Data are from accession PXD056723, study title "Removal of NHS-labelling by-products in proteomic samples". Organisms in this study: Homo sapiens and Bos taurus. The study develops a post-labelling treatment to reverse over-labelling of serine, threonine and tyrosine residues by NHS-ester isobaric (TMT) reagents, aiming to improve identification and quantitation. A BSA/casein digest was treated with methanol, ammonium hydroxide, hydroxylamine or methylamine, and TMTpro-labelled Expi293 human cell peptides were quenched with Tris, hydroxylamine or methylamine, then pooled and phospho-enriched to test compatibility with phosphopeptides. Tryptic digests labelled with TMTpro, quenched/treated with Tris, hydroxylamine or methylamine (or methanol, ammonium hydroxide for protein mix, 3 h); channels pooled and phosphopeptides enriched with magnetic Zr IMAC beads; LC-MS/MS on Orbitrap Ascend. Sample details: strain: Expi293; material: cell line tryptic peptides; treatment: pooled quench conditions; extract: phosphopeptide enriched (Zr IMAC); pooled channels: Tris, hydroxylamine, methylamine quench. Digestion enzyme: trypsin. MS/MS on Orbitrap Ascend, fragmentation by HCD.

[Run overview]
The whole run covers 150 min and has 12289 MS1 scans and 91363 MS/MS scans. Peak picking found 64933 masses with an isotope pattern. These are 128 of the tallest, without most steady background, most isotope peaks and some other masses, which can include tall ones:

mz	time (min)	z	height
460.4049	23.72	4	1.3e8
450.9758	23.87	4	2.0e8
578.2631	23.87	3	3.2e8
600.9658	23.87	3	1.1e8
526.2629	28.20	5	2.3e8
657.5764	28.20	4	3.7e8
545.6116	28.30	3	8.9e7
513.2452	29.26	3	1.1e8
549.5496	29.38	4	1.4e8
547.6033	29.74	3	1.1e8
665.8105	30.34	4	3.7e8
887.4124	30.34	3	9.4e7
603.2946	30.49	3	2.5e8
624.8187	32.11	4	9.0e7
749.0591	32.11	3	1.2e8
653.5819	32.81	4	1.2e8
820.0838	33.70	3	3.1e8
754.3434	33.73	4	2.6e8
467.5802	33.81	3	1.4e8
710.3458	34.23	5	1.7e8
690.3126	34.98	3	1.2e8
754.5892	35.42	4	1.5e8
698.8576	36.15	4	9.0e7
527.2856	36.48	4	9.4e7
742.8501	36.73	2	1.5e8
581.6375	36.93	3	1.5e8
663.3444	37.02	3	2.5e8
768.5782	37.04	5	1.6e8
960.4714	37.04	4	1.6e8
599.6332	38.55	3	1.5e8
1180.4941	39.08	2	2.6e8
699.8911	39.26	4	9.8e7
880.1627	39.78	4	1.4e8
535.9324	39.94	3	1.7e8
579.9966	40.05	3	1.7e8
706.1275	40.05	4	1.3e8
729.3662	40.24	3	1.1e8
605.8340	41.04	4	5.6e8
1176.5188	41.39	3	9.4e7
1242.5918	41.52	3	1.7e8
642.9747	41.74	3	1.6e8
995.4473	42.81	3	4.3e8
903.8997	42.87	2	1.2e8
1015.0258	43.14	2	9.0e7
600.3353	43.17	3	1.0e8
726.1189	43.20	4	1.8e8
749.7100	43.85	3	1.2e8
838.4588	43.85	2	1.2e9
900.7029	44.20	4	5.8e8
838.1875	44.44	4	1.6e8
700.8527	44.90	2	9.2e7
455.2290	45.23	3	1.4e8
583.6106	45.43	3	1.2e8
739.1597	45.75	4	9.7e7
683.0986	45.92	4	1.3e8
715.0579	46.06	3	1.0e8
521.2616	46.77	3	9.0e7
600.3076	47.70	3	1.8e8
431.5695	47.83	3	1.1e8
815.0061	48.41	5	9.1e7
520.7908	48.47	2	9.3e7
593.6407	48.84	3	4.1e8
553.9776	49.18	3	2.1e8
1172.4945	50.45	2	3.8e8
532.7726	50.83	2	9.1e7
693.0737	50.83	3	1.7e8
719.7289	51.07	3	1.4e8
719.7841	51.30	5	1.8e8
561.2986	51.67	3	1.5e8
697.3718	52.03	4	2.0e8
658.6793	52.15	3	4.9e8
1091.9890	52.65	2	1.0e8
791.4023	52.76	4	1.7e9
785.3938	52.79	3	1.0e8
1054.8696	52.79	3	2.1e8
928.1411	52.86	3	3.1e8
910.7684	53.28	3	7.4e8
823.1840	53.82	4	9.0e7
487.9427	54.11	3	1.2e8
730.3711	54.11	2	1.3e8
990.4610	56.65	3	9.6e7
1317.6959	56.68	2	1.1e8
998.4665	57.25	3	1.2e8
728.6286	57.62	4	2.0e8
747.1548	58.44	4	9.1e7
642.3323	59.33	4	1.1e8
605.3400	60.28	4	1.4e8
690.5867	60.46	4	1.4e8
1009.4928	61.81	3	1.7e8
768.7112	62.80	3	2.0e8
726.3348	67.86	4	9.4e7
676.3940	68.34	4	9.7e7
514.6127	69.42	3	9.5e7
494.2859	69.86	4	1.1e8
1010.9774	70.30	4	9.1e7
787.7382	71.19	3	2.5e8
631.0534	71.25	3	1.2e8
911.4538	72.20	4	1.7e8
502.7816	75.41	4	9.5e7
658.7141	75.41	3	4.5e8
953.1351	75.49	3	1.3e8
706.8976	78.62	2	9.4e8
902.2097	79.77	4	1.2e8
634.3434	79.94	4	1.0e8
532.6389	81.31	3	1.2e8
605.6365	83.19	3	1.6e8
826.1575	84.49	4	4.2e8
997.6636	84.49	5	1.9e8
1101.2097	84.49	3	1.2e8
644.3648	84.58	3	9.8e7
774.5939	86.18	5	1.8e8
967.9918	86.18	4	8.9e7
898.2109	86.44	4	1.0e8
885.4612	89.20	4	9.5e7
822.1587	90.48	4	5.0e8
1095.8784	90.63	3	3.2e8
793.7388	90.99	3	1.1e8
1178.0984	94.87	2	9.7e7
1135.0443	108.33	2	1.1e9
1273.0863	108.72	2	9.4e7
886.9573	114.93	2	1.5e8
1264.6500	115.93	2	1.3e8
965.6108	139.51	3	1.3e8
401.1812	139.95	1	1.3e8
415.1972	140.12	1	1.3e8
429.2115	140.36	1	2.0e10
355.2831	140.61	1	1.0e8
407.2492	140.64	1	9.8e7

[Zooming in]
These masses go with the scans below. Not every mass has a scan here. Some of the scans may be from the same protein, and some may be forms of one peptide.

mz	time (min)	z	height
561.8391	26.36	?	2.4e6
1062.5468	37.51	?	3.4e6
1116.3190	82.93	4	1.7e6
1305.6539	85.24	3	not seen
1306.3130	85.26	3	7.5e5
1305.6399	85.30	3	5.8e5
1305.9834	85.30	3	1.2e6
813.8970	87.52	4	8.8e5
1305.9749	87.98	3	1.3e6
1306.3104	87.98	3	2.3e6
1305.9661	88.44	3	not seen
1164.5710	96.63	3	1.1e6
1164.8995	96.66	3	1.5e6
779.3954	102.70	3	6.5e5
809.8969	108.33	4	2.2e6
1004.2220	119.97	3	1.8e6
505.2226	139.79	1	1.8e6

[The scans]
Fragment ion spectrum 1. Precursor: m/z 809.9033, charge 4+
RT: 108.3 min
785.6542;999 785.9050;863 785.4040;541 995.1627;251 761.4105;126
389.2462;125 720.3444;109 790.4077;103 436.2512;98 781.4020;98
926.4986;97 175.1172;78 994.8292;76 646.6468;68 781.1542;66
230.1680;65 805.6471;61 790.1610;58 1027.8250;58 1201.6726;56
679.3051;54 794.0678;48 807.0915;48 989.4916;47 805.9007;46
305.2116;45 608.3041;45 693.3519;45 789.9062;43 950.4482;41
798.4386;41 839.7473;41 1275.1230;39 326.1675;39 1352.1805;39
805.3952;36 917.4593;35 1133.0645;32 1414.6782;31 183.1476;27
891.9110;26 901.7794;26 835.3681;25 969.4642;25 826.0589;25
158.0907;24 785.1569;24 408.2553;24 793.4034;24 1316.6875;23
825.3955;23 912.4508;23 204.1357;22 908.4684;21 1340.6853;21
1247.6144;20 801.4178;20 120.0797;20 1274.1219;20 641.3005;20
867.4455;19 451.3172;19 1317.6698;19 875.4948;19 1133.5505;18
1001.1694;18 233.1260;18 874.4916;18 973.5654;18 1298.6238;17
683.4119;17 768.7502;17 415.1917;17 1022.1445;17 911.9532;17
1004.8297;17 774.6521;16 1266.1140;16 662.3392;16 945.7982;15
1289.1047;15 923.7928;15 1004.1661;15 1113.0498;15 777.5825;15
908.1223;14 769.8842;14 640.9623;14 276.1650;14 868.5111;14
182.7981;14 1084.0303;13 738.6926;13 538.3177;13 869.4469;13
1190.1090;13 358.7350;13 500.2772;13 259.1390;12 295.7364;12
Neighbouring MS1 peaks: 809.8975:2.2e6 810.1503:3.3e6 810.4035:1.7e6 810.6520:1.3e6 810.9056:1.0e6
Assigned peaks: 785.6542: prec-H3PO4++++ isotope | 785.9050: prec-H3PO4++++ 2nd isotope | 785.4040: prec-H3PO4++++ | 761.4105: b4+ | 389.2462: y3+ | 720.3444: y6+ | 436.2512: b1+ | 175.1172: y1+ | 805.6471: prec-NH3++++ | 1201.6726: b8+ | 679.3051: y15+++ | 805.9007: prec-NH3++++ isotope | 305.2116: tag ion | 839.7473: b17+++ | 326.1675: int. PID | 1352.1805: y22-H3PO4++ | 805.3952: prec-H2O++++ | 1133.0645: y18-H3PO4++ | 835.3681: y7+ | 969.4642: y15-H3PO4++ | 826.0589: y19+++ | 158.0907: y1-NH3+ | 408.2553: a1+ | 1316.6875: b9+ | 912.4508: y14-H3PO4++ isotope | 801.4178: b11++ | 641.3005: y14+++ isotope | 875.4948: b5+ isotope | 874.4916: b5+ | 973.5654: b6+ | 911.9532: y14-H3PO4++ | 640.9623: y14+++ | 276.1650: y2+ | 538.3177: int. PIDLV | 259.1390: y2-NH3+
Rank 1: (tmtpro)-MPIDLVIDDREGGSK(tmtpro)S(ph)DSEDITR
Certainty: about even
Alternatives: (tmtpro)-MPIDLVIDDREGGS(ph)K(tmtpro)SDSEDITR (about even)

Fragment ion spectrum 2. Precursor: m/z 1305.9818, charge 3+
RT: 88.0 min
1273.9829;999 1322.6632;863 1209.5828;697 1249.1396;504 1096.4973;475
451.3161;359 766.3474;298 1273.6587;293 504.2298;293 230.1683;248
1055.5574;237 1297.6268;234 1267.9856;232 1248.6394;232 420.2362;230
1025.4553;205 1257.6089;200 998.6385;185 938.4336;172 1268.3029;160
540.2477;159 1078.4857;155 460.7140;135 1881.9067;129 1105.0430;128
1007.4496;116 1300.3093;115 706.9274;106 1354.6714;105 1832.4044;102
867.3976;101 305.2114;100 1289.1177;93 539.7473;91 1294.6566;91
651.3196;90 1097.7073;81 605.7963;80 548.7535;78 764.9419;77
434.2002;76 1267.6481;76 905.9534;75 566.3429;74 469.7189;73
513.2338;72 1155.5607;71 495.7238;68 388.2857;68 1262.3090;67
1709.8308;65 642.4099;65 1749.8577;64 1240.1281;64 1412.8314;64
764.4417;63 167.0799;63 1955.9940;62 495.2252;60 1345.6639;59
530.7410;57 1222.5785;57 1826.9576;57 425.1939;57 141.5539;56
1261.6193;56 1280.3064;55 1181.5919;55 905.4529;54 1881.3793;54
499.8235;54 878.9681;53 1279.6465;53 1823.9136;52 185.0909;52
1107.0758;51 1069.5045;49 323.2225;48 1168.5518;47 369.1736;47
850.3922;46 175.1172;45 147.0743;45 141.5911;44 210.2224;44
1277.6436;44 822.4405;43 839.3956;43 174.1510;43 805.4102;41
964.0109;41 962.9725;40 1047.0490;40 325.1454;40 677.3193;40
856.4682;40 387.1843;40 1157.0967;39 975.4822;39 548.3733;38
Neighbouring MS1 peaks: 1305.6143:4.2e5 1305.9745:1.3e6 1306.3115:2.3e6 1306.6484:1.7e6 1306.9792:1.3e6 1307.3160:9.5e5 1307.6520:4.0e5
Assigned peaks: 1322.6632: b11+ | 1209.5828: b10+ | 1249.1396: y18-H3PO4++ isotope | 1096.4973: b9+ | 451.3161: y1+ | 766.3474: b5+ | 1055.5574: y14-H3PO4++ | 1297.6268: y18++ | 1248.6394: y18-H3PO4++ | 420.2362: b1+ | 1025.4553: b8+ | 998.6385: y3+ | 938.4336: b7+ | 1078.4857: b9-H2O+ | 1007.4496: b8-H2O+ | 1300.3093: prec-NH3+++ | 706.9274: y7++ | 867.3976: b6+ | 305.2114: tag ion | 1289.1177: y18-NH3++ | 651.3196: b4+ | 1097.7073: y4+ | 764.9419: y8++ isotope | 905.9534: y10++ isotope | 566.3429: y2+ | 642.4099: y6++ | 764.4417: y8++ | 167.0799: int. PS-H2O | 1345.6639: y19-NH3++ | 1826.9576: y11-H3PO4+ | 1181.5919: a10+ | 905.4529: y10++ | 499.8235: y3++ | 185.0909: int. PS | 839.3956: a6+ | 962.9725: y11++ | 856.4682: y10-H3PO4++ | 387.1843: int. PSTT
Rank 1: (tmtpro)-DSGSDTASAIIPSTTPSVDS(ph)DDESVVK(tmtpro)DK(tmtpro)
Certainty: almost certain

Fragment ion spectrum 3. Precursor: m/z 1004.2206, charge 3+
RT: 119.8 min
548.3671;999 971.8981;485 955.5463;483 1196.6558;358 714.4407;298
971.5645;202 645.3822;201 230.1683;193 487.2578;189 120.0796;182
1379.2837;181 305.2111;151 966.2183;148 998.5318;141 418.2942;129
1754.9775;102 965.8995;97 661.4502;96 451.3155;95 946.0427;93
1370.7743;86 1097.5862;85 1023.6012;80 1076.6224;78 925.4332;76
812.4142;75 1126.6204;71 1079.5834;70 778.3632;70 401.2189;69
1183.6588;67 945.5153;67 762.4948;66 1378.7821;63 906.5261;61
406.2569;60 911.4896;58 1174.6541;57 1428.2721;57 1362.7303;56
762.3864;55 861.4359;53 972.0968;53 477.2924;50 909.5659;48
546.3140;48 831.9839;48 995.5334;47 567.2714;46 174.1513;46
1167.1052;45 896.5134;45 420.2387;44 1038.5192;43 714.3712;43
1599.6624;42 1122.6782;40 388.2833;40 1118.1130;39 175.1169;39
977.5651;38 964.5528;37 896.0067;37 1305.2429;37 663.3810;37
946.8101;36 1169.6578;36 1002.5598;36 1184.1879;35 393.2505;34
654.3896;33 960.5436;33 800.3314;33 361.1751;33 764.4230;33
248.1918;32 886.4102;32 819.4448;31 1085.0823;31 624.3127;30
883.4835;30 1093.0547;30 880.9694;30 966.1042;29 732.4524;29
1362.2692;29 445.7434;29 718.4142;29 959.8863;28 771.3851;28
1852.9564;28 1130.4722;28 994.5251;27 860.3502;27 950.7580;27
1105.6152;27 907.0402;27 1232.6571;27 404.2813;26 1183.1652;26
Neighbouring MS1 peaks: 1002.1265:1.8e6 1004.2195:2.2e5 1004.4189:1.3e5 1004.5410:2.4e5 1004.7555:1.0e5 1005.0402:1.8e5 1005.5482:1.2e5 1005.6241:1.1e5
Assigned peaks: 548.3671: y2+ | 971.8981: prec-H3PO4+++ isotope | 971.5645: prec-H3PO4+++ | 120.0796: F immonium | 305.2111: tag ion | 998.5318: prec-NH3+++ | 661.4502: y3+ | 451.3155: y1+ | 1023.6012: y6+ | 1126.6204: b15-H3PO4++ | 1183.6588: b16-H3PO4++ isotope | 762.4948: y4+ | 406.2569: b1+ | 762.3864: b5-H3PO4+ | 477.2924: b2+ | 909.5659: y5+ | 546.3140: b3-H3PO4+ | 831.9839: b10-H3PO4++ | 1167.1052: b15-NH3++ | 896.5134: b11-H3PO4++ isotope | 1122.6782: y7+ | 896.0067: b11-H3PO4++ | 1002.5598: b13-H3PO4++ | 1184.1879: y15++ | 654.3896: b7-H3PO4++ | 880.9694: b10++ | 718.4142: b8-H3PO4++ | 994.5251: b12++ | 860.3502: b5+ | 1183.1652: b16-H3PO4++
Rank 1: (tmtpro)-TAS(ph)TDLK(tmtpro)QLNQVNFTLPK(tmtpro)
Certainty: highly likely

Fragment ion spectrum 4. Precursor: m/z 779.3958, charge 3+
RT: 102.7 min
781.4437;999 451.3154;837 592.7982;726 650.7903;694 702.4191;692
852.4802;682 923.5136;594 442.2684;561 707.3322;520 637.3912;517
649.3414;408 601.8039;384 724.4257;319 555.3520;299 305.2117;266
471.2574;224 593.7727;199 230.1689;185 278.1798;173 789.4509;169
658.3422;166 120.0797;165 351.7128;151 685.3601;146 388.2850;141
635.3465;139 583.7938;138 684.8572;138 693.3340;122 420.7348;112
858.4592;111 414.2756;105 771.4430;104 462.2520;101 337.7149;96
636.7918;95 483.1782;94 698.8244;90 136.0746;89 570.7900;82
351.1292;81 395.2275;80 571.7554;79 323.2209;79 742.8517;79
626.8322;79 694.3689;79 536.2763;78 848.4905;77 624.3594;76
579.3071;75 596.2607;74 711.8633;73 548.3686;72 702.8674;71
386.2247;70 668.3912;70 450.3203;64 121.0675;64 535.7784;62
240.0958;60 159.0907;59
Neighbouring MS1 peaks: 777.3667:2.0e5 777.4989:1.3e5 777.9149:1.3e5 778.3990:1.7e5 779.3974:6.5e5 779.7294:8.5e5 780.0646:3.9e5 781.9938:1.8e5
Assigned peaks: 781.4437: y4+ | 451.3154: y1+ | 650.7903: b8++ | 702.4191: b3+ | 852.4802: y5+ | 923.5136: y6+ | 442.2684: b1+ | 707.3322: b9++ | 637.3912: y2+ | 601.8039: b8-H3PO4++ | 724.4257: y3+ | 555.3520: b2+ | 305.2117: tag ion | 593.7727: b7++ | 278.1798: b2++ | 789.4509: b4+ | 658.3422: b9-H3PO4++ | 120.0797: F immonium | 351.7128: b3++ | 414.2756: a1+ | 771.4430: b4-H2O+ | 698.8244: b9-NH3++ | 395.2275: b4++ | 742.8517: b10++ | 386.2247: b4-H2O++ | 159.0907: W immonium
Rank 1: (tmtpro)-HLFSS(ph)TENLAAGSWK(tmtpro)
Certainty: more likely than not
Alternatives: (tmtpro)-HLFSST(ph)ENLAAGSWK(tmtpro) (less likely)

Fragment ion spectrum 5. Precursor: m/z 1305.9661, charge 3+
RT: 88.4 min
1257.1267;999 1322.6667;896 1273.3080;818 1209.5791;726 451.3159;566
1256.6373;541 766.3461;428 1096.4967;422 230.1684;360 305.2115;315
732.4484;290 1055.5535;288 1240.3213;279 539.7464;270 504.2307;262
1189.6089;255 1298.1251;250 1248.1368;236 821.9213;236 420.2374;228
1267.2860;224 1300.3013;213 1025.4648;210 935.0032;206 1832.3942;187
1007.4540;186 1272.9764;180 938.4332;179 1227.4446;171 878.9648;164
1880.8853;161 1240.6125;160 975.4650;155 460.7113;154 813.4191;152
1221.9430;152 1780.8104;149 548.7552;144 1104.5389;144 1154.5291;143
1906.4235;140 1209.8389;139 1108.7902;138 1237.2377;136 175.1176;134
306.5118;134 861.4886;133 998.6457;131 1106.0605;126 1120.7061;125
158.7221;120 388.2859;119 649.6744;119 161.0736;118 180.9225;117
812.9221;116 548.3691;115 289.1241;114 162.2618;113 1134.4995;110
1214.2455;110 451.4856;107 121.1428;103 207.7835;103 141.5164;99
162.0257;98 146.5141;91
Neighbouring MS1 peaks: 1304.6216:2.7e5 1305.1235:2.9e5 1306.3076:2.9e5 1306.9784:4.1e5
Assigned peaks: 1322.6667: b11+ | 1273.3080: prec-H3PO4+++ | 1209.5791: b10+ | 451.3159: y1+ | 766.3461: b5+ | 1096.4967: b9+ | 305.2115: tag ion | 1055.5535: y14-H3PO4++ | 420.2374: b1+ | 1300.3013: prec-NH3+++ | 1025.4648: b8+ | 1007.4540: b8-H2O+ | 938.4332: b7+ | 1104.5389: y14++ | 998.6457: y3+
Rank 1: (tmtpro)-DSGSDTASAIIPSTTPSVDS(ph)DDESVVK(tmtpro)DK(tmtpro)
Certainty: less likely
Alternatives: (tmtpro)-DSGSDTASAIIPSTTPS(ph)VDSDDESVVK(tmtpro)DK(tmtpro) (less likely); (tmtpro)-DSGSDTASAIIPSTTPSVDSDDES(ph)VVK(tmtpro)DK(tmtpro) (less likely)

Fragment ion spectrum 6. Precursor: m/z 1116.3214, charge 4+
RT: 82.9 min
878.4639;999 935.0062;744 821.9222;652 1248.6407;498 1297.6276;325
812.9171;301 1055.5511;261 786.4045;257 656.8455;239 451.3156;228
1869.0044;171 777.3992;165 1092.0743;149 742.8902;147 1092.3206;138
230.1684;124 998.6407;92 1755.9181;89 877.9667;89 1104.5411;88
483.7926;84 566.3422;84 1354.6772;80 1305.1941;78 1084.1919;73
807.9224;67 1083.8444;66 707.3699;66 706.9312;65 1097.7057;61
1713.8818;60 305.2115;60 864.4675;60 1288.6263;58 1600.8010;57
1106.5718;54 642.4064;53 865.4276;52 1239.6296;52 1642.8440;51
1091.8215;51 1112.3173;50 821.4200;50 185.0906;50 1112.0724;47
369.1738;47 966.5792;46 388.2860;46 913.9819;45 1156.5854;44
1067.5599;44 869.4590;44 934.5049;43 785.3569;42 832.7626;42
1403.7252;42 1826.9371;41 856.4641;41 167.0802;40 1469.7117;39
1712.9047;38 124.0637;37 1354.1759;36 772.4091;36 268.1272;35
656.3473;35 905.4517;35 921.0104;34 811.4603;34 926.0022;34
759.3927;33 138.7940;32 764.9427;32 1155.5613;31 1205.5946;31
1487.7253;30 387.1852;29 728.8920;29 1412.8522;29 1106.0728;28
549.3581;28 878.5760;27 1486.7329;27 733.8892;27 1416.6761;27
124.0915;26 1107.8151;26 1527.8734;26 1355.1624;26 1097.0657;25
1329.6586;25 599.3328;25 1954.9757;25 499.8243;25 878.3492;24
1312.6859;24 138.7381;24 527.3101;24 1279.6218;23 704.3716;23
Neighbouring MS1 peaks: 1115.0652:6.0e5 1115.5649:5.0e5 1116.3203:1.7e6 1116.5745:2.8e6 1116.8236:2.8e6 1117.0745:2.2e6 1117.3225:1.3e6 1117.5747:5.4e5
Against scan 2, the neutral mass is about 546.33 Da heavier. Recurring here: scan 2's y2+, y3+, y3++, y4+, y6++, y7++, y10++ and y18++. Shifted by that mass: that scan's b1+ to 966.5792 (b3+ here), b5+ to 1312.6859 (b7+ here), b9+ to 1642.8440 (b11+ here), b10+ to 1755.9181 (b12+ here), b11+ to 1869.0044 (b13+ here).
Assigned peaks: 878.4639: b12++ | 935.0062: b13++ | 821.9222: b11++ | 1248.6407: y18-H3PO4++ | 1297.6276: y18++ | 812.9171: b11-H2O++ | 1055.5511: y14-H3PO4++ | 786.4045: b10++ | 656.8455: b7++ | 451.3156: y1+ | 1869.0044: b13+ | 777.3992: b10-H2O++ | 1092.0743: prec-H3PO4++++ isotope | 742.8902: b9++ | 1092.3206: prec-H3PO4++++ 2nd isotope | 998.6407: y3+ | 1755.9181: b12+ | 1104.5411: y14++ | 483.7926: b3++ | 566.3422: y2+ | 1354.6772: y19++ isotope | 1305.1941: y19-H3PO4++ | 707.3699: b8++ | 706.9312: y7++ | 1097.7057: y4+ | 305.2115: tag ion | 1288.6263: y18-H2O++ | 1106.5718: y15-H3PO4++ isotope | 642.4064: y6++ | 865.4276: y18+++ | 1642.8440: b11+ | 1091.8215: prec-H3PO4++++ | 185.0906: int. PS | 966.5792: b3+ | 913.9819: y11-H3PO4++ | 869.4590: b12-H2O++ | 1826.9371: y11-H3PO4+ | 856.4641: y10-H3PO4++ | 167.0802: int. PS-H2O | 1354.1759: y19++ | 905.4517: y10++ | 926.0022: b13-H2O++ | 1205.5946: y16++ | 387.1852: int. PSTT | 1412.8522: y7+ | 1106.0728: y15-H3PO4++ | 549.3581: y4++ | 733.8892: b9-H2O++ | 1527.8734: y8+ | 599.3328: b6++ | 499.8243: y3++ | 1312.6859: b7+ | 527.3101: b4++
Rank 1: (tmtpro)-NK(tmtpro)DSGSDTASAIIPSTTPSVDS(ph)DDESVVK(tmtpro)DK(tmtpro)
Certainty: almost certain

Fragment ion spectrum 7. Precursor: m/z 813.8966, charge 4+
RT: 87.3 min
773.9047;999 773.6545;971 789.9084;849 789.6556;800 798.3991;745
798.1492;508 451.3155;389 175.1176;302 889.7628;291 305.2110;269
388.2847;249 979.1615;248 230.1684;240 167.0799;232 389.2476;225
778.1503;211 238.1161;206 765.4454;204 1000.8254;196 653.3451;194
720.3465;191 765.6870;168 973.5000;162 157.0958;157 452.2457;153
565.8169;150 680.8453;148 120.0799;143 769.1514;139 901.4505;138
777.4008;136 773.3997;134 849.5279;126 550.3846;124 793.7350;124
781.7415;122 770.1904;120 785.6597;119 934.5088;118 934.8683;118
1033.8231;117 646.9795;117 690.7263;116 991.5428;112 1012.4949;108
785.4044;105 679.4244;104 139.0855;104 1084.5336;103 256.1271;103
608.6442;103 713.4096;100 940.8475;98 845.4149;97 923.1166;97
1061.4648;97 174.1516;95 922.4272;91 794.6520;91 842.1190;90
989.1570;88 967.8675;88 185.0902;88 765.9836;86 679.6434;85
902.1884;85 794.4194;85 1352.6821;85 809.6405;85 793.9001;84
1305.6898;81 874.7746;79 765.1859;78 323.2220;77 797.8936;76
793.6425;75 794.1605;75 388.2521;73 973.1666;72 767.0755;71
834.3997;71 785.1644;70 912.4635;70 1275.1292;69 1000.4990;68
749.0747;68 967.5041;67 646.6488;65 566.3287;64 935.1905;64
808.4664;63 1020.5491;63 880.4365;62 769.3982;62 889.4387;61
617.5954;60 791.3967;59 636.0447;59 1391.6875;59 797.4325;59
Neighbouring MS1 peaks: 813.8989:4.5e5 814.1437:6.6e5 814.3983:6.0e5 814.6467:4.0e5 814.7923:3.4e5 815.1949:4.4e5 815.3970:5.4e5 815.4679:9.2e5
Assigned peaks: 175.1176: y1+ | 305.2110: tag ion | 389.2476: y3+ | 720.3465: y6+ | 452.2457: b1+ | 777.4008: b4+ | 713.4096: b4-CH4SO+ | 809.6405: prec-NH3++++ | 797.8936: prec-CH4SO++++
Rank 1: (tmtpro)-M(ox)PIDLVIDDREGGS(ph)K(tmtpro)SDSEDITR
Certainty: about even
Alternatives: (tmtpro)-M(ox)PIDLVIDDREGGSK(tmtpro)S(ph)DSEDITR (about even)

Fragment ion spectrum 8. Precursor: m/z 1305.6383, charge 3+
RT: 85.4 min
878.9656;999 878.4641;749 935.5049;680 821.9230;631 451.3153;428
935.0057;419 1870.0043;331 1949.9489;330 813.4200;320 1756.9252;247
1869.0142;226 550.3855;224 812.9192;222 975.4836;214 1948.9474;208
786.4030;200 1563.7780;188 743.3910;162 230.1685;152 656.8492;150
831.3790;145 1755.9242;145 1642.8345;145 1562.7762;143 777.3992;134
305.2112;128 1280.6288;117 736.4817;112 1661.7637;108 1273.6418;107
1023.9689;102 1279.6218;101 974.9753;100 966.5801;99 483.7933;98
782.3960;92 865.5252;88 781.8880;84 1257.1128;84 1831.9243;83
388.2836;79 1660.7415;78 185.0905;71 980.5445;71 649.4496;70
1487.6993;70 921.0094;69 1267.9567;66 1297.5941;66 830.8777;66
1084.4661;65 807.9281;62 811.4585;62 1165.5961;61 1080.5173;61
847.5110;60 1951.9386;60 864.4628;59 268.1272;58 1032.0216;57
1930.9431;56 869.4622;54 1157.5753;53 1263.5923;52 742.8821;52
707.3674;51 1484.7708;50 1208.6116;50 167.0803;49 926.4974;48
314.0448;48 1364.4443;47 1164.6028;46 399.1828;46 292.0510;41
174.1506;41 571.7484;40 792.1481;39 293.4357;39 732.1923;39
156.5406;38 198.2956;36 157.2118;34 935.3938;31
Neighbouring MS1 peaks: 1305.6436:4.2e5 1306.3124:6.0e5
Relative to scan 6, this peptide measures about 547.36 Da lighter. Recurring here: that scan's b10++, b11+, b11++, b12+, b12++, b13+, b13++ and y1+. Moved by the same mass, divided by the ion's charge: that scan's y14++ to 830.8777 (y12++ here), y18++ to 1023.9689 (y16++ here), y19++ to 1080.5173 (y17++ here).
Assigned peaks: 878.9656: b12++ isotope | 878.4641: b12++ | 935.5049: b13++ isotope | 821.9230: b11++ | 451.3153: y1+ | 935.0057: b13++ | 1870.0043: b13+ isotope | 1949.9489: y16-H3PO4+ isotope | 813.4200: b11-NH3++ | 1756.9252: b12+ isotope | 1869.0142: b13+ | 550.3855: y2+ | 812.9192: b11-H2O++ | 975.4836: y16-H3PO4++ isotope | 1948.9474: y16-H3PO4+ | 786.4030: b10++ | 1563.7780: y12-H3PO4+ isotope | 656.8492: b7++ | 1755.9242: b12+ | 1642.8345: b11+ | 1562.7762: y12-H3PO4+ | 777.3992: b10-H2O++ | 305.2112: tag ion | 1280.6288: y9-H3PO4+ isotope | 736.4817: y4+ | 1023.9689: y16++ | 1279.6218: y9-H3PO4+ | 974.9753: y16-H3PO4++ | 966.5801: b3+ | 483.7933: b3++ | 782.3960: y12-H3PO4++ isotope | 865.5252: y5+ | 781.8880: y12-H3PO4++ | 1660.7415: y12+ | 185.0905: int. PS | 980.5445: y6+ | 649.4496: y3+ | 830.8777: y12++ | 1165.5961: y8-H3PO4+ isotope | 1080.5173: y17++ | 847.5110: y5-H2O+ | 869.4622: b12-H2O++ | 742.8821: b9++ | 707.3674: b8++ | 1484.7708: b9+ | 167.0803: int. PS-H2O | 926.4974: b13-NH3++ | 1164.6028: y8-H3PO4+ | 399.1828: int. PSVD
Rank 1: (tmtpro)-NK(tmtpro)DSGSDTASAIIPSTTPSVDS(ph)DDESVVK(tmtpro)
Certainty: highly likely

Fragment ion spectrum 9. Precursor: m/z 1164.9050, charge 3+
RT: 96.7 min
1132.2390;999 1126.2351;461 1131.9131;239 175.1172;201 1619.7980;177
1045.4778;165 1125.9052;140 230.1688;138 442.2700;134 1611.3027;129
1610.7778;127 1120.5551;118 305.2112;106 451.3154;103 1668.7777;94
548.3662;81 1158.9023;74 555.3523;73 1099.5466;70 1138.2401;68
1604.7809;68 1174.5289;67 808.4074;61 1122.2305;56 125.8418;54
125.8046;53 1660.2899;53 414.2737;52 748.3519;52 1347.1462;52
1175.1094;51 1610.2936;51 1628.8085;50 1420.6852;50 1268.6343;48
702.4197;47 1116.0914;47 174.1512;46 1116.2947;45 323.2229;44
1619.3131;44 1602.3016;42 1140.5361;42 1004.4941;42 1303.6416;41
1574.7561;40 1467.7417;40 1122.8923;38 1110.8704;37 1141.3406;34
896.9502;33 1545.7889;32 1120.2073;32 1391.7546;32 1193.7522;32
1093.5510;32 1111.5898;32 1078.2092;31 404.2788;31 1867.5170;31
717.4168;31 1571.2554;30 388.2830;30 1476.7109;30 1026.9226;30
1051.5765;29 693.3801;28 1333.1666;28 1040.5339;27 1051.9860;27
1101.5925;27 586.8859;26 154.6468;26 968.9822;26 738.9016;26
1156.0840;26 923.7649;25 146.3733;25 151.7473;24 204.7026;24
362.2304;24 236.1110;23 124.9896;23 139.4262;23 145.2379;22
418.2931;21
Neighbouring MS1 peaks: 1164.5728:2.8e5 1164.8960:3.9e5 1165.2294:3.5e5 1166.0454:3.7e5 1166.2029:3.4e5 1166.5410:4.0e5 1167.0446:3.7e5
Assigned peaks: 1132.2390: prec-H3PO4+++ isotope | 1131.9131: prec-H3PO4+++ | 175.1172: y1+ | 1045.4778: y11+ | 442.2700: b1+ | 305.2112: tag ion | 1158.9023: prec-NH3+++ | 555.3523: b2+ | 1174.5289: y12+ | 414.2737: a1+ | 748.3519: y8+ | 1175.1094: b16-H3PO4++ | 1610.2936: b26-H3PO4++ | 1420.6852: b21-H2O++ | 1268.6343: y22++ | 702.4197: b3+ | 1004.4941: y17++ | 896.9502: y14++ | 1476.7109: y26-H3PO4++ | 968.9822: y16++
Rank 1: (tmtpro)-HLFSS(ph)TENLAAGSWK(tmtpro)EPAEGGGLSSDR at M+1
Certainty: about even
Alternatives: (tmtpro)-HLFS(ph)STENLAAGSWK(tmtpro)EPAEGGGLSSDR at M+1 (less likely); (tmtpro)-HLFSST(ph)ENLAAGSWK(tmtpro)EPAEGGGLSSDR at M+1 (less likely)

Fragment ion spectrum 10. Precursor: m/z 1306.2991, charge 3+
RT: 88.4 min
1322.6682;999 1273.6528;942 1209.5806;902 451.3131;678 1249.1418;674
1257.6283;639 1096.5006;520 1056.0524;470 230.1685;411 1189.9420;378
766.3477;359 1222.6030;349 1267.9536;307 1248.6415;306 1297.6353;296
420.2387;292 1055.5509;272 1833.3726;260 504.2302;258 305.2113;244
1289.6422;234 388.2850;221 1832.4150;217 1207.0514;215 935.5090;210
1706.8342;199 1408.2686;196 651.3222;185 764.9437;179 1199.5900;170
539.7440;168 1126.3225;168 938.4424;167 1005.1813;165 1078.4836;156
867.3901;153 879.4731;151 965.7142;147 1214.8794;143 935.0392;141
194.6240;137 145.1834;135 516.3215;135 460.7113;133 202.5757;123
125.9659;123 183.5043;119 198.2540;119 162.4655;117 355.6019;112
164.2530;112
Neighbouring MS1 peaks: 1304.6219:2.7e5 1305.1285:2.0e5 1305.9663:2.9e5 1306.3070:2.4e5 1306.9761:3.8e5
Assigned peaks: 1322.6682: b11+ | 1209.5806: b10+ | 451.3131: y1+ | 1249.1418: y18-H3PO4++ isotope | 1096.5006: b9+ | 1056.0524: y14-H3PO4++ isotope | 766.3477: b5+ | 1248.6415: y18-H3PO4++ | 1297.6353: y18++ | 420.2387: b1+ | 1055.5509: y14-H3PO4++ | 305.2113: tag ion | 651.3222: b4+ | 938.4424: b7+ | 1078.4836: b9-H2O+ | 867.3901: b6+
Rank 1: (tmtpro)-DSGSDTASAIIPSTTPS(ph)VDSDDESVVK(tmtpro)DK(tmtpro) at M+1
Certainty: less likely
Alternatives: (tmtpro)-DSGSDTASAIIPSTTPSVDS(ph)DDESVVK(tmtpro)DK(tmtpro) at M+1 (less likely); (tmtpro)-DSGSDTASAIIPSTTPSVDSDDES(ph)VVK(tmtpro)DK(tmtpro) at M+1 (less likely)

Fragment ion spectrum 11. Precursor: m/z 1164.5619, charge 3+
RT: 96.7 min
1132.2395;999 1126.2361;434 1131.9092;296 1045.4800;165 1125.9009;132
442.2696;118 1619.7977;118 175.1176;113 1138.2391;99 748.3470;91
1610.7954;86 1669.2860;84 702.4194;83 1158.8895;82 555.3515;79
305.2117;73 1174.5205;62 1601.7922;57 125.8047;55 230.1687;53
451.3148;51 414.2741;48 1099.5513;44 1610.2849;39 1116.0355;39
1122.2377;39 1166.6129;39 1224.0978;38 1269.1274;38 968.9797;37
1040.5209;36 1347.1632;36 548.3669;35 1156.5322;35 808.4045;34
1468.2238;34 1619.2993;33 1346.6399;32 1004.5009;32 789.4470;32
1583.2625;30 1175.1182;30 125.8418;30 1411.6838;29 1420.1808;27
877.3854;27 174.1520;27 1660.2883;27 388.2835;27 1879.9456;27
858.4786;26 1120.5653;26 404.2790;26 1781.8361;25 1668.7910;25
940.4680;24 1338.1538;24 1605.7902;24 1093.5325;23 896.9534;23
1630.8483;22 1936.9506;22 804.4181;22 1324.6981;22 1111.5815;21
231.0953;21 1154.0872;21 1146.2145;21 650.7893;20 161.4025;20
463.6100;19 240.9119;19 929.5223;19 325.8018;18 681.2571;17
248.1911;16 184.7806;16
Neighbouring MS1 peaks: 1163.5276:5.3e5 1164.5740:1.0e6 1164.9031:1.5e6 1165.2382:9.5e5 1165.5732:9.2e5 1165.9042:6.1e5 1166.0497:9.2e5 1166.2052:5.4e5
Assigned peaks: 1132.2395: prec-H3PO4+++ isotope | 1131.9092: prec-H3PO4+++ | 1045.4800: y11+ | 442.2696: b1+ | 175.1176: y1+ | 748.3470: y8+ | 1610.7954: b26-H3PO4++ isotope | 702.4194: b3+ | 1158.8895: prec-NH3+++ | 555.3515: b2+ | 305.2117: tag ion | 1174.5205: y12+ | 414.2741: a1+ | 1610.2849: b26-H3PO4++ | 1224.0978: b16++ | 968.9797: y16++ | 1346.6399: y24-H3PO4++ | 1004.5009: y17++ | 789.4470: b4+ | 1175.1182: b16-H3PO4++ | 1420.1808: y25-H3PO4++ | 877.3854: y9+ | 1879.9456: y15+ | 858.4786: b5-H3PO4+ | 940.4680: y15++ | 896.9534: y14++ | 1936.9506: y16+ | 650.7893: b8++
Rank 1: (tmtpro)-HLFSS(ph)TENLAAGSWK(tmtpro)EPAEGGGLSSDR
Certainty: more likely than not
Alternatives: (tmtpro)-HLFSST(ph)ENLAAGSWK(tmtpro)EPAEGGGLSSDR (less likely)

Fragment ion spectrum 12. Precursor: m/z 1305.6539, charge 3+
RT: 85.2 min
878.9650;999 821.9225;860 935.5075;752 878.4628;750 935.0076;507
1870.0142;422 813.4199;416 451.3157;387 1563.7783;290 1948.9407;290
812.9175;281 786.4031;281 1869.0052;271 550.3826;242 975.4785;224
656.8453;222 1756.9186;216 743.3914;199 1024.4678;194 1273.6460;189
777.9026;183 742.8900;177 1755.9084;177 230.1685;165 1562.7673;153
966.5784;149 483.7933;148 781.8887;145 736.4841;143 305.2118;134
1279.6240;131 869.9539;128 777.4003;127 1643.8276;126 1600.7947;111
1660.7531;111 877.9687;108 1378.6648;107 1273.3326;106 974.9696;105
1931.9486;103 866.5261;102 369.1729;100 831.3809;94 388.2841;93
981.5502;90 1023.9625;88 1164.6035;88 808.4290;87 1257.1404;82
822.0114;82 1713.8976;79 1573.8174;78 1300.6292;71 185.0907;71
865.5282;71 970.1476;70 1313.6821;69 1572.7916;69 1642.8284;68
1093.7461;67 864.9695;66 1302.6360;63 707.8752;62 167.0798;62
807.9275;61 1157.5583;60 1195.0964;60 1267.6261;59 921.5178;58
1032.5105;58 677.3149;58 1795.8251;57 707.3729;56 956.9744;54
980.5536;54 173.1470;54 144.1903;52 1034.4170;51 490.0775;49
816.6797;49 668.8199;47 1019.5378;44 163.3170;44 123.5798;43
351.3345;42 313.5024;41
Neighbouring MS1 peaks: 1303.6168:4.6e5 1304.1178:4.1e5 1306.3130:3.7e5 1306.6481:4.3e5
Same precursor as scan 8 and at about the same time. Recurring here: scan 8's b13++, y1+, y2+, y4+, y5+, y6+, y12+ and y16++.
Assigned peaks: 878.9650: b12++ isotope | 821.9225: b11++ | 935.5075: b13++ isotope | 878.4628: b12++ | 935.0076: b13++ | 1870.0142: b13+ isotope | 813.4199: b11-NH3++ | 451.3157: y1+ | 1948.9407: y16-H3PO4+ | 812.9175: b11-H2O++ | 786.4031: b10++ | 1869.0052: b13+ | 550.3826: y2+ | 975.4785: y16-H3PO4++ isotope | 656.8453: b7++ | 1756.9186: b12+ isotope | 743.3914: b9++ isotope | 1024.4678: y16++ isotope | 777.9026: b10-NH3++ | 742.8900: b9++ | 1755.9084: b12+ | 1562.7673: y12-H3PO4+ | 966.5784: b3+ | 483.7933: b3++ | 781.8887: y12-H3PO4++ | 736.4841: y4+ | 305.2118: tag ion | 1279.6240: y9-H3PO4+ | 869.9539: b12-NH3++ | 777.4003: b10-H2O++ | 1643.8276: b11+ isotope | 1660.7531: y12+ | 974.9696: y16-H3PO4++ | 1023.9625: y16++ | 1164.6035: y8-H3PO4+ | 185.0907: int. PS | 865.5282: y5+ | 1642.8284: b11+ | 707.8752: b8++ isotope | 167.0798: int. PS-H2O | 707.3729: b8++ | 980.5536: y6+
Rank 1: (tmtpro)-NK(tmtpro)DSGSDTASAIIPSTTPSVDS(ph)DDESVVK(tmtpro)
Certainty: highly likely

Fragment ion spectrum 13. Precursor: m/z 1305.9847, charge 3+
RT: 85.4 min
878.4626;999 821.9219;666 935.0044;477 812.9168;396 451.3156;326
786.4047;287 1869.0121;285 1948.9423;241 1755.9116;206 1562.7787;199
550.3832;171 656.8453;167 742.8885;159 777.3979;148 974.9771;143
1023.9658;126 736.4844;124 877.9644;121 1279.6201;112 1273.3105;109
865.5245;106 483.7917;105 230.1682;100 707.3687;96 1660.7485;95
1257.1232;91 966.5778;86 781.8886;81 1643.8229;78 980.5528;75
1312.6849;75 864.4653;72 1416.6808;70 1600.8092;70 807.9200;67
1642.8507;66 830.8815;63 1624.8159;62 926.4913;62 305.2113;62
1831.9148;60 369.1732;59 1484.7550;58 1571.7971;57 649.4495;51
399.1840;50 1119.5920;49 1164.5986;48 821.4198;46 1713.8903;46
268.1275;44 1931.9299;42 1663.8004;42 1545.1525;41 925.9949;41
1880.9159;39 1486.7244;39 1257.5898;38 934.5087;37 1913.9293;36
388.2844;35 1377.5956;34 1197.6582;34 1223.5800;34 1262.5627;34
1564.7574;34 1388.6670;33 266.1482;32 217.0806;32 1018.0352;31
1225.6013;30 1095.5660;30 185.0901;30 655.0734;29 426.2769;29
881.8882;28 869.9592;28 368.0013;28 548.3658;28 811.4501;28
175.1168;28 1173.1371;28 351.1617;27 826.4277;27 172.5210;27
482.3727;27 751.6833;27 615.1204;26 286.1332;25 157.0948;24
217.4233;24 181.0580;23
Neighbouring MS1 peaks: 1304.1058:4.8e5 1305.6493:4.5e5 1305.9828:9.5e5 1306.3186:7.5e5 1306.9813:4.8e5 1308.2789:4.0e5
Assigned peaks: 878.4626: b12++ | 821.9219: b11++ | 935.0044: b13++ | 812.9168: b11-H2O++ | 451.3156: y1+ | 786.4047: b10++ | 1869.0121: b13+ | 1948.9423: y16-H3PO4+ | 1755.9116: b12+ | 1562.7787: y12-H3PO4+ | 550.3832: y2+ | 656.8453: b7++ | 742.8885: b9++ | 777.3979: b10-H2O++ | 974.9771: y16-H3PO4++ | 1023.9658: y16++ | 736.4844: y4+ | 1279.6201: y9-H3PO4+ | 865.5245: y5+ | 483.7917: b3++ | 707.3687: b8++ | 1660.7485: y12+ | 966.5778: b3+ | 781.8886: y12-H3PO4++ | 980.5528: y6+ | 1312.6849: b7+ | 1642.8507: b11+ | 830.8815: y12++ | 1624.8159: b11-H2O+ | 926.4913: b13-NH3++ | 305.2113: tag ion | 1484.7550: b9+ | 1571.7971: b10+ | 649.4495: y3+ | 399.1840: int. PSVD | 1164.5986: y8-H3PO4+ | 925.9949: b13-H2O++ | 1377.5956: y9+ | 1197.6582: b6+ | 1262.5627: y8+ | 217.0806: int. DT | 1018.0352: b15-H2O++ | 1095.5660: y7+ | 185.0901: int. PS | 426.2769: b2++ | 157.0948: int. PS-CO
Rank 1: (tmtpro)-NK(tmtpro)DSGSDTASAIIPSTTPSVDS(ph)DDESVVK(tmtpro) at M+1
Certainty: almost certain

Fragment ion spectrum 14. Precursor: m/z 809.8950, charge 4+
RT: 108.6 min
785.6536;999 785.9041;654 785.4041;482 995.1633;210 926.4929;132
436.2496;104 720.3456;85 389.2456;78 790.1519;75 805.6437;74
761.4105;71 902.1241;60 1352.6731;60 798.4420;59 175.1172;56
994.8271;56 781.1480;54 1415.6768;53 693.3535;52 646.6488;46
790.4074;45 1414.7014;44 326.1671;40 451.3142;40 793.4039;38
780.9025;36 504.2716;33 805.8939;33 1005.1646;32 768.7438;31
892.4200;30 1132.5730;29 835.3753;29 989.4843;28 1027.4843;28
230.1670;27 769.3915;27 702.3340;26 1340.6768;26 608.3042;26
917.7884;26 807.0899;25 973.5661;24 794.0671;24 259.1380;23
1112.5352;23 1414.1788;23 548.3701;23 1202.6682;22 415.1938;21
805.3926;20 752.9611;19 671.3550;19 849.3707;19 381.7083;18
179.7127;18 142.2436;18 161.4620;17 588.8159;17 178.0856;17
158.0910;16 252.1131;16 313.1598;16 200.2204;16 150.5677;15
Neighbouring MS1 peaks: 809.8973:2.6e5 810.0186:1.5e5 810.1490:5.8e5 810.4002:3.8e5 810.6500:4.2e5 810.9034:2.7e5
Assigned peaks: 785.6536: prec-H3PO4++++ isotope | 785.9041: prec-H3PO4++++ 2nd isotope | 785.4041: prec-H3PO4++++ | 436.2496: b1+ | 720.3456: y6+ | 389.2456: y3+ | 805.6437: prec-NH3++++ | 761.4105: b4+ | 175.1172: y1+ | 1415.6768: b20-H2O++ | 326.1671: int. PID | 504.2716: y4+ | 805.8939: prec-NH3++++ isotope | 835.3753: y7+ | 769.3915: y12-H3PO4++ | 702.3340: y6-H2O+ | 973.5661: b6+ | 259.1380: y2-NH3+ | 805.3926: prec-H2O++++ | 158.0910: y1-NH3+
Rank 1: (tmtpro)-MPIDLVIDDREGGSK(tmtpro)S(ph)DSEDITR
Certainty: about even
Alternatives: (tmtpro)-MPIDLVIDDREGGS(ph)K(tmtpro)SDSEDITR (about even)

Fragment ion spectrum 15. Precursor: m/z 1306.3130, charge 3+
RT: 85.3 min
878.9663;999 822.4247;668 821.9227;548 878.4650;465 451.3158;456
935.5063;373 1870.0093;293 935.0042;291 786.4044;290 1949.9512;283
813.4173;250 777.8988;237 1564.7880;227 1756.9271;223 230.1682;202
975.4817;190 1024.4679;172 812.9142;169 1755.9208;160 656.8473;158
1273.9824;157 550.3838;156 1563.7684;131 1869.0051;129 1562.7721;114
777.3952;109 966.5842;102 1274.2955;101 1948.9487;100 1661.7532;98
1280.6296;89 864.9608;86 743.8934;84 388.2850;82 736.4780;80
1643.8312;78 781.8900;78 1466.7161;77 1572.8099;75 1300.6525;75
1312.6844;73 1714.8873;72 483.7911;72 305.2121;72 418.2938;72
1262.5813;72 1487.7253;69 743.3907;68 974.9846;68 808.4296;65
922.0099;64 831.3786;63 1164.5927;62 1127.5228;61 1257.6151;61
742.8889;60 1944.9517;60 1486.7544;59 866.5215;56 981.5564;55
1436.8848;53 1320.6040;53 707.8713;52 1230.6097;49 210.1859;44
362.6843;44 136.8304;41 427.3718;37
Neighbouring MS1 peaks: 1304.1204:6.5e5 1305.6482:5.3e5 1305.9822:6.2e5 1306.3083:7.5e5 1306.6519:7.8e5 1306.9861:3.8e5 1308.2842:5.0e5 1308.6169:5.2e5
Assigned peaks: 878.9663: b12++ isotope | 822.4247: b11++ isotope | 821.9227: b11++ | 878.4650: b12++ | 451.3158: y1+ | 935.5063: b13++ isotope | 1870.0093: b13+ isotope | 935.0042: b13++ | 786.4044: b10++ | 1949.9512: y16-H3PO4+ isotope | 813.4173: b11-NH3++ | 777.8988: b10-NH3++ | 1756.9271: b12+ isotope | 975.4817: y16-H3PO4++ isotope | 812.9142: b11-H2O++ | 1755.9208: b12+ | 656.8473: b7++ | 550.3838: y2+ | 1563.7684: y12-H3PO4+ isotope | 1869.0051: b13+ | 1562.7721: y12-H3PO4+ | 777.3952: b10-H2O++ | 966.5842: b3+ | 1948.9487: y16-H3PO4+ | 743.8934: b9++ 2nd isotope | 736.4780: y4+ | 781.8900: y12-H3PO4++ | 1312.6844: b7+ | 483.7911: b3++ | 305.2121: tag ion | 1262.5813: y8+ | 743.3907: b9++ isotope | 974.9846: y16-H3PO4++ | 1164.5927: y8-H3PO4+ | 742.8889: b9++
Rank 1: (tmtpro)-NK(tmtpro)DSGSDTASAIIPSTTPSVDS(ph)DDESVVK(tmtpro) at M+2
Certainty: more likely than not
Alternatives: (tmtpro)-NK(tmtpro)DSGSDTASAIIPSTTPSVDSDDES(ph)VVK(tmtpro) at M+2 (less likely)

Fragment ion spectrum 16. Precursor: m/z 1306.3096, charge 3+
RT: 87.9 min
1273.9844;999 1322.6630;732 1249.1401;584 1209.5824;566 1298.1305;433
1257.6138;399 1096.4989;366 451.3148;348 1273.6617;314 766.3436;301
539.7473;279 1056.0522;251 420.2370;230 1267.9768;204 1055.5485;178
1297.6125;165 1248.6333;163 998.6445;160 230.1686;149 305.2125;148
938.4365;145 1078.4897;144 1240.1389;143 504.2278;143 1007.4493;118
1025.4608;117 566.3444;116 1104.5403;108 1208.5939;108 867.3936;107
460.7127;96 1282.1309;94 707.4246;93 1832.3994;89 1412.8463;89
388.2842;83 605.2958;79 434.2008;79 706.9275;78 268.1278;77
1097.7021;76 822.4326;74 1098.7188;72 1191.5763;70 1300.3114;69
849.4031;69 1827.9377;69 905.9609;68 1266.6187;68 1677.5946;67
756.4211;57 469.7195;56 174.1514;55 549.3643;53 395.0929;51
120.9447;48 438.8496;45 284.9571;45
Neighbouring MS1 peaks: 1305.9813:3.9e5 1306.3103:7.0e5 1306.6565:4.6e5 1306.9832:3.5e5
Assigned peaks: 1322.6630: b11+ | 1249.1401: y18-H3PO4++ isotope | 1209.5824: b10+ | 1096.4989: b9+ | 451.3148: y1+ | 766.3436: b5+ | 1056.0522: y14-H3PO4++ isotope | 420.2370: b1+ | 1055.5485: y14-H3PO4++ | 1248.6333: y18-H3PO4++ | 998.6445: y3+ | 305.2125: tag ion | 938.4365: b7+ | 1078.4897: b9-H2O+ | 1007.4493: b8-H2O+ | 1025.4608: b8+ | 566.3444: y2+ | 1104.5403: y14++ | 867.3936: b6+ | 707.4246: y7++ isotope | 1412.8463: y7+ | 706.9275: y7++ | 1097.7021: y4+ | 1191.5763: b10-H2O+ | 1827.9377: y11-NH3+
Rank 1: (tmtpro)-DSGSDTASAIIPSTTPS(ph)VDSDDESVVK(tmtpro)DK(tmtpro) at M+1
Certainty: about even
Alternatives: (tmtpro)-DSGSDTASAIIPSTTPSVDS(ph)DDESVVK(tmtpro)DK(tmtpro) at M+1 (about even)

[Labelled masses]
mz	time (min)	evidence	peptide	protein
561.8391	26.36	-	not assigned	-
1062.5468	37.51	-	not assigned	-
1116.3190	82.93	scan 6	(tmtpro)-NK(tmtpro)DSGSDTASAIIPSTTPSVDS(ph)DDESVVK(tmtpro)DK(tmtpro)	RAB11FIP1
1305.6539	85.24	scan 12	(tmtpro)-NK(tmtpro)DSGSDTASAIIPSTTPSVDS(ph)DDESVVK(tmtpro)	RAB11FIP1
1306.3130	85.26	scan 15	(tmtpro)-NK(tmtpro)DSGSDTASAIIPSTTPSVDS(ph)DDESVVK(tmtpro) at M+2 (site uncertain)	RAB11FIP1
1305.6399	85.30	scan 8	(tmtpro)-NK(tmtpro)DSGSDTASAIIPSTTPSVDS(ph)DDESVVK(tmtpro)	RAB11FIP1
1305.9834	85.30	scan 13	(tmtpro)-NK(tmtpro)DSGSDTASAIIPSTTPSVDS(ph)DDESVVK(tmtpro) at M+1	RAB11FIP1
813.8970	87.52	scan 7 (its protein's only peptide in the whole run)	(tmtpro)-M(ox)PIDLVIDDREGGS(ph)K(tmtpro)SDSEDITR (site uncertain)	MEIS1 (rests on one peptide)
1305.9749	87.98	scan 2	(tmtpro)-DSGSDTASAIIPSTTPSVDS(ph)DDESVVK(tmtpro)DK(tmtpro)	RAB11FIP1
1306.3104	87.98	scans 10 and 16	(tmtpro)-DSGSDTASAIIPSTTPS(ph)VDSDDESVVK(tmtpro)DK(tmtpro) at M+1 (site uncertain)	RAB11FIP1
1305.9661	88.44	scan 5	(tmtpro)-DSGSDTASAIIPSTTPSVDS(ph)DDESVVK(tmtpro)DK(tmtpro) (site uncertain)	RAB11FIP1
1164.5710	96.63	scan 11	(tmtpro)-HLFSS(ph)TENLAAGSWK(tmtpro)EPAEGGGLSSDR (site uncertain)	RAB11FIP1
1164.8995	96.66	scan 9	(tmtpro)-HLFSS(ph)TENLAAGSWK(tmtpro)EPAEGGGLSSDR at M+1 (site uncertain)	RAB11FIP1
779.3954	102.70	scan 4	(tmtpro)-HLFSS(ph)TENLAAGSWK(tmtpro) (site uncertain)	RAB11FIP1
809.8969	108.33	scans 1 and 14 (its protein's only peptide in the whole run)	(tmtpro)-MPIDLVIDDREGGSK(tmtpro)S(ph)DSEDITR (site uncertain)	MEIS1 (rests on one peptide)
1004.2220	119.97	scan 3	(tmtpro)-TAS(ph)TDLK(tmtpro)QLNQVNFTLPK(tmtpro)	RAB11FIP1
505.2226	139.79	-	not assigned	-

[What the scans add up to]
- Scans 2, 3, 4, 5, 6, 8, 9, 11, 12, 13, 15 and 16: 6 peptides of Rab11 family-interacting protein 1 (RAB11FIP1, Q6WKZ4). These scans cover residues 181-211, 278-295 and 353-379 of its 1283 residues. Scan 10 may belong here too.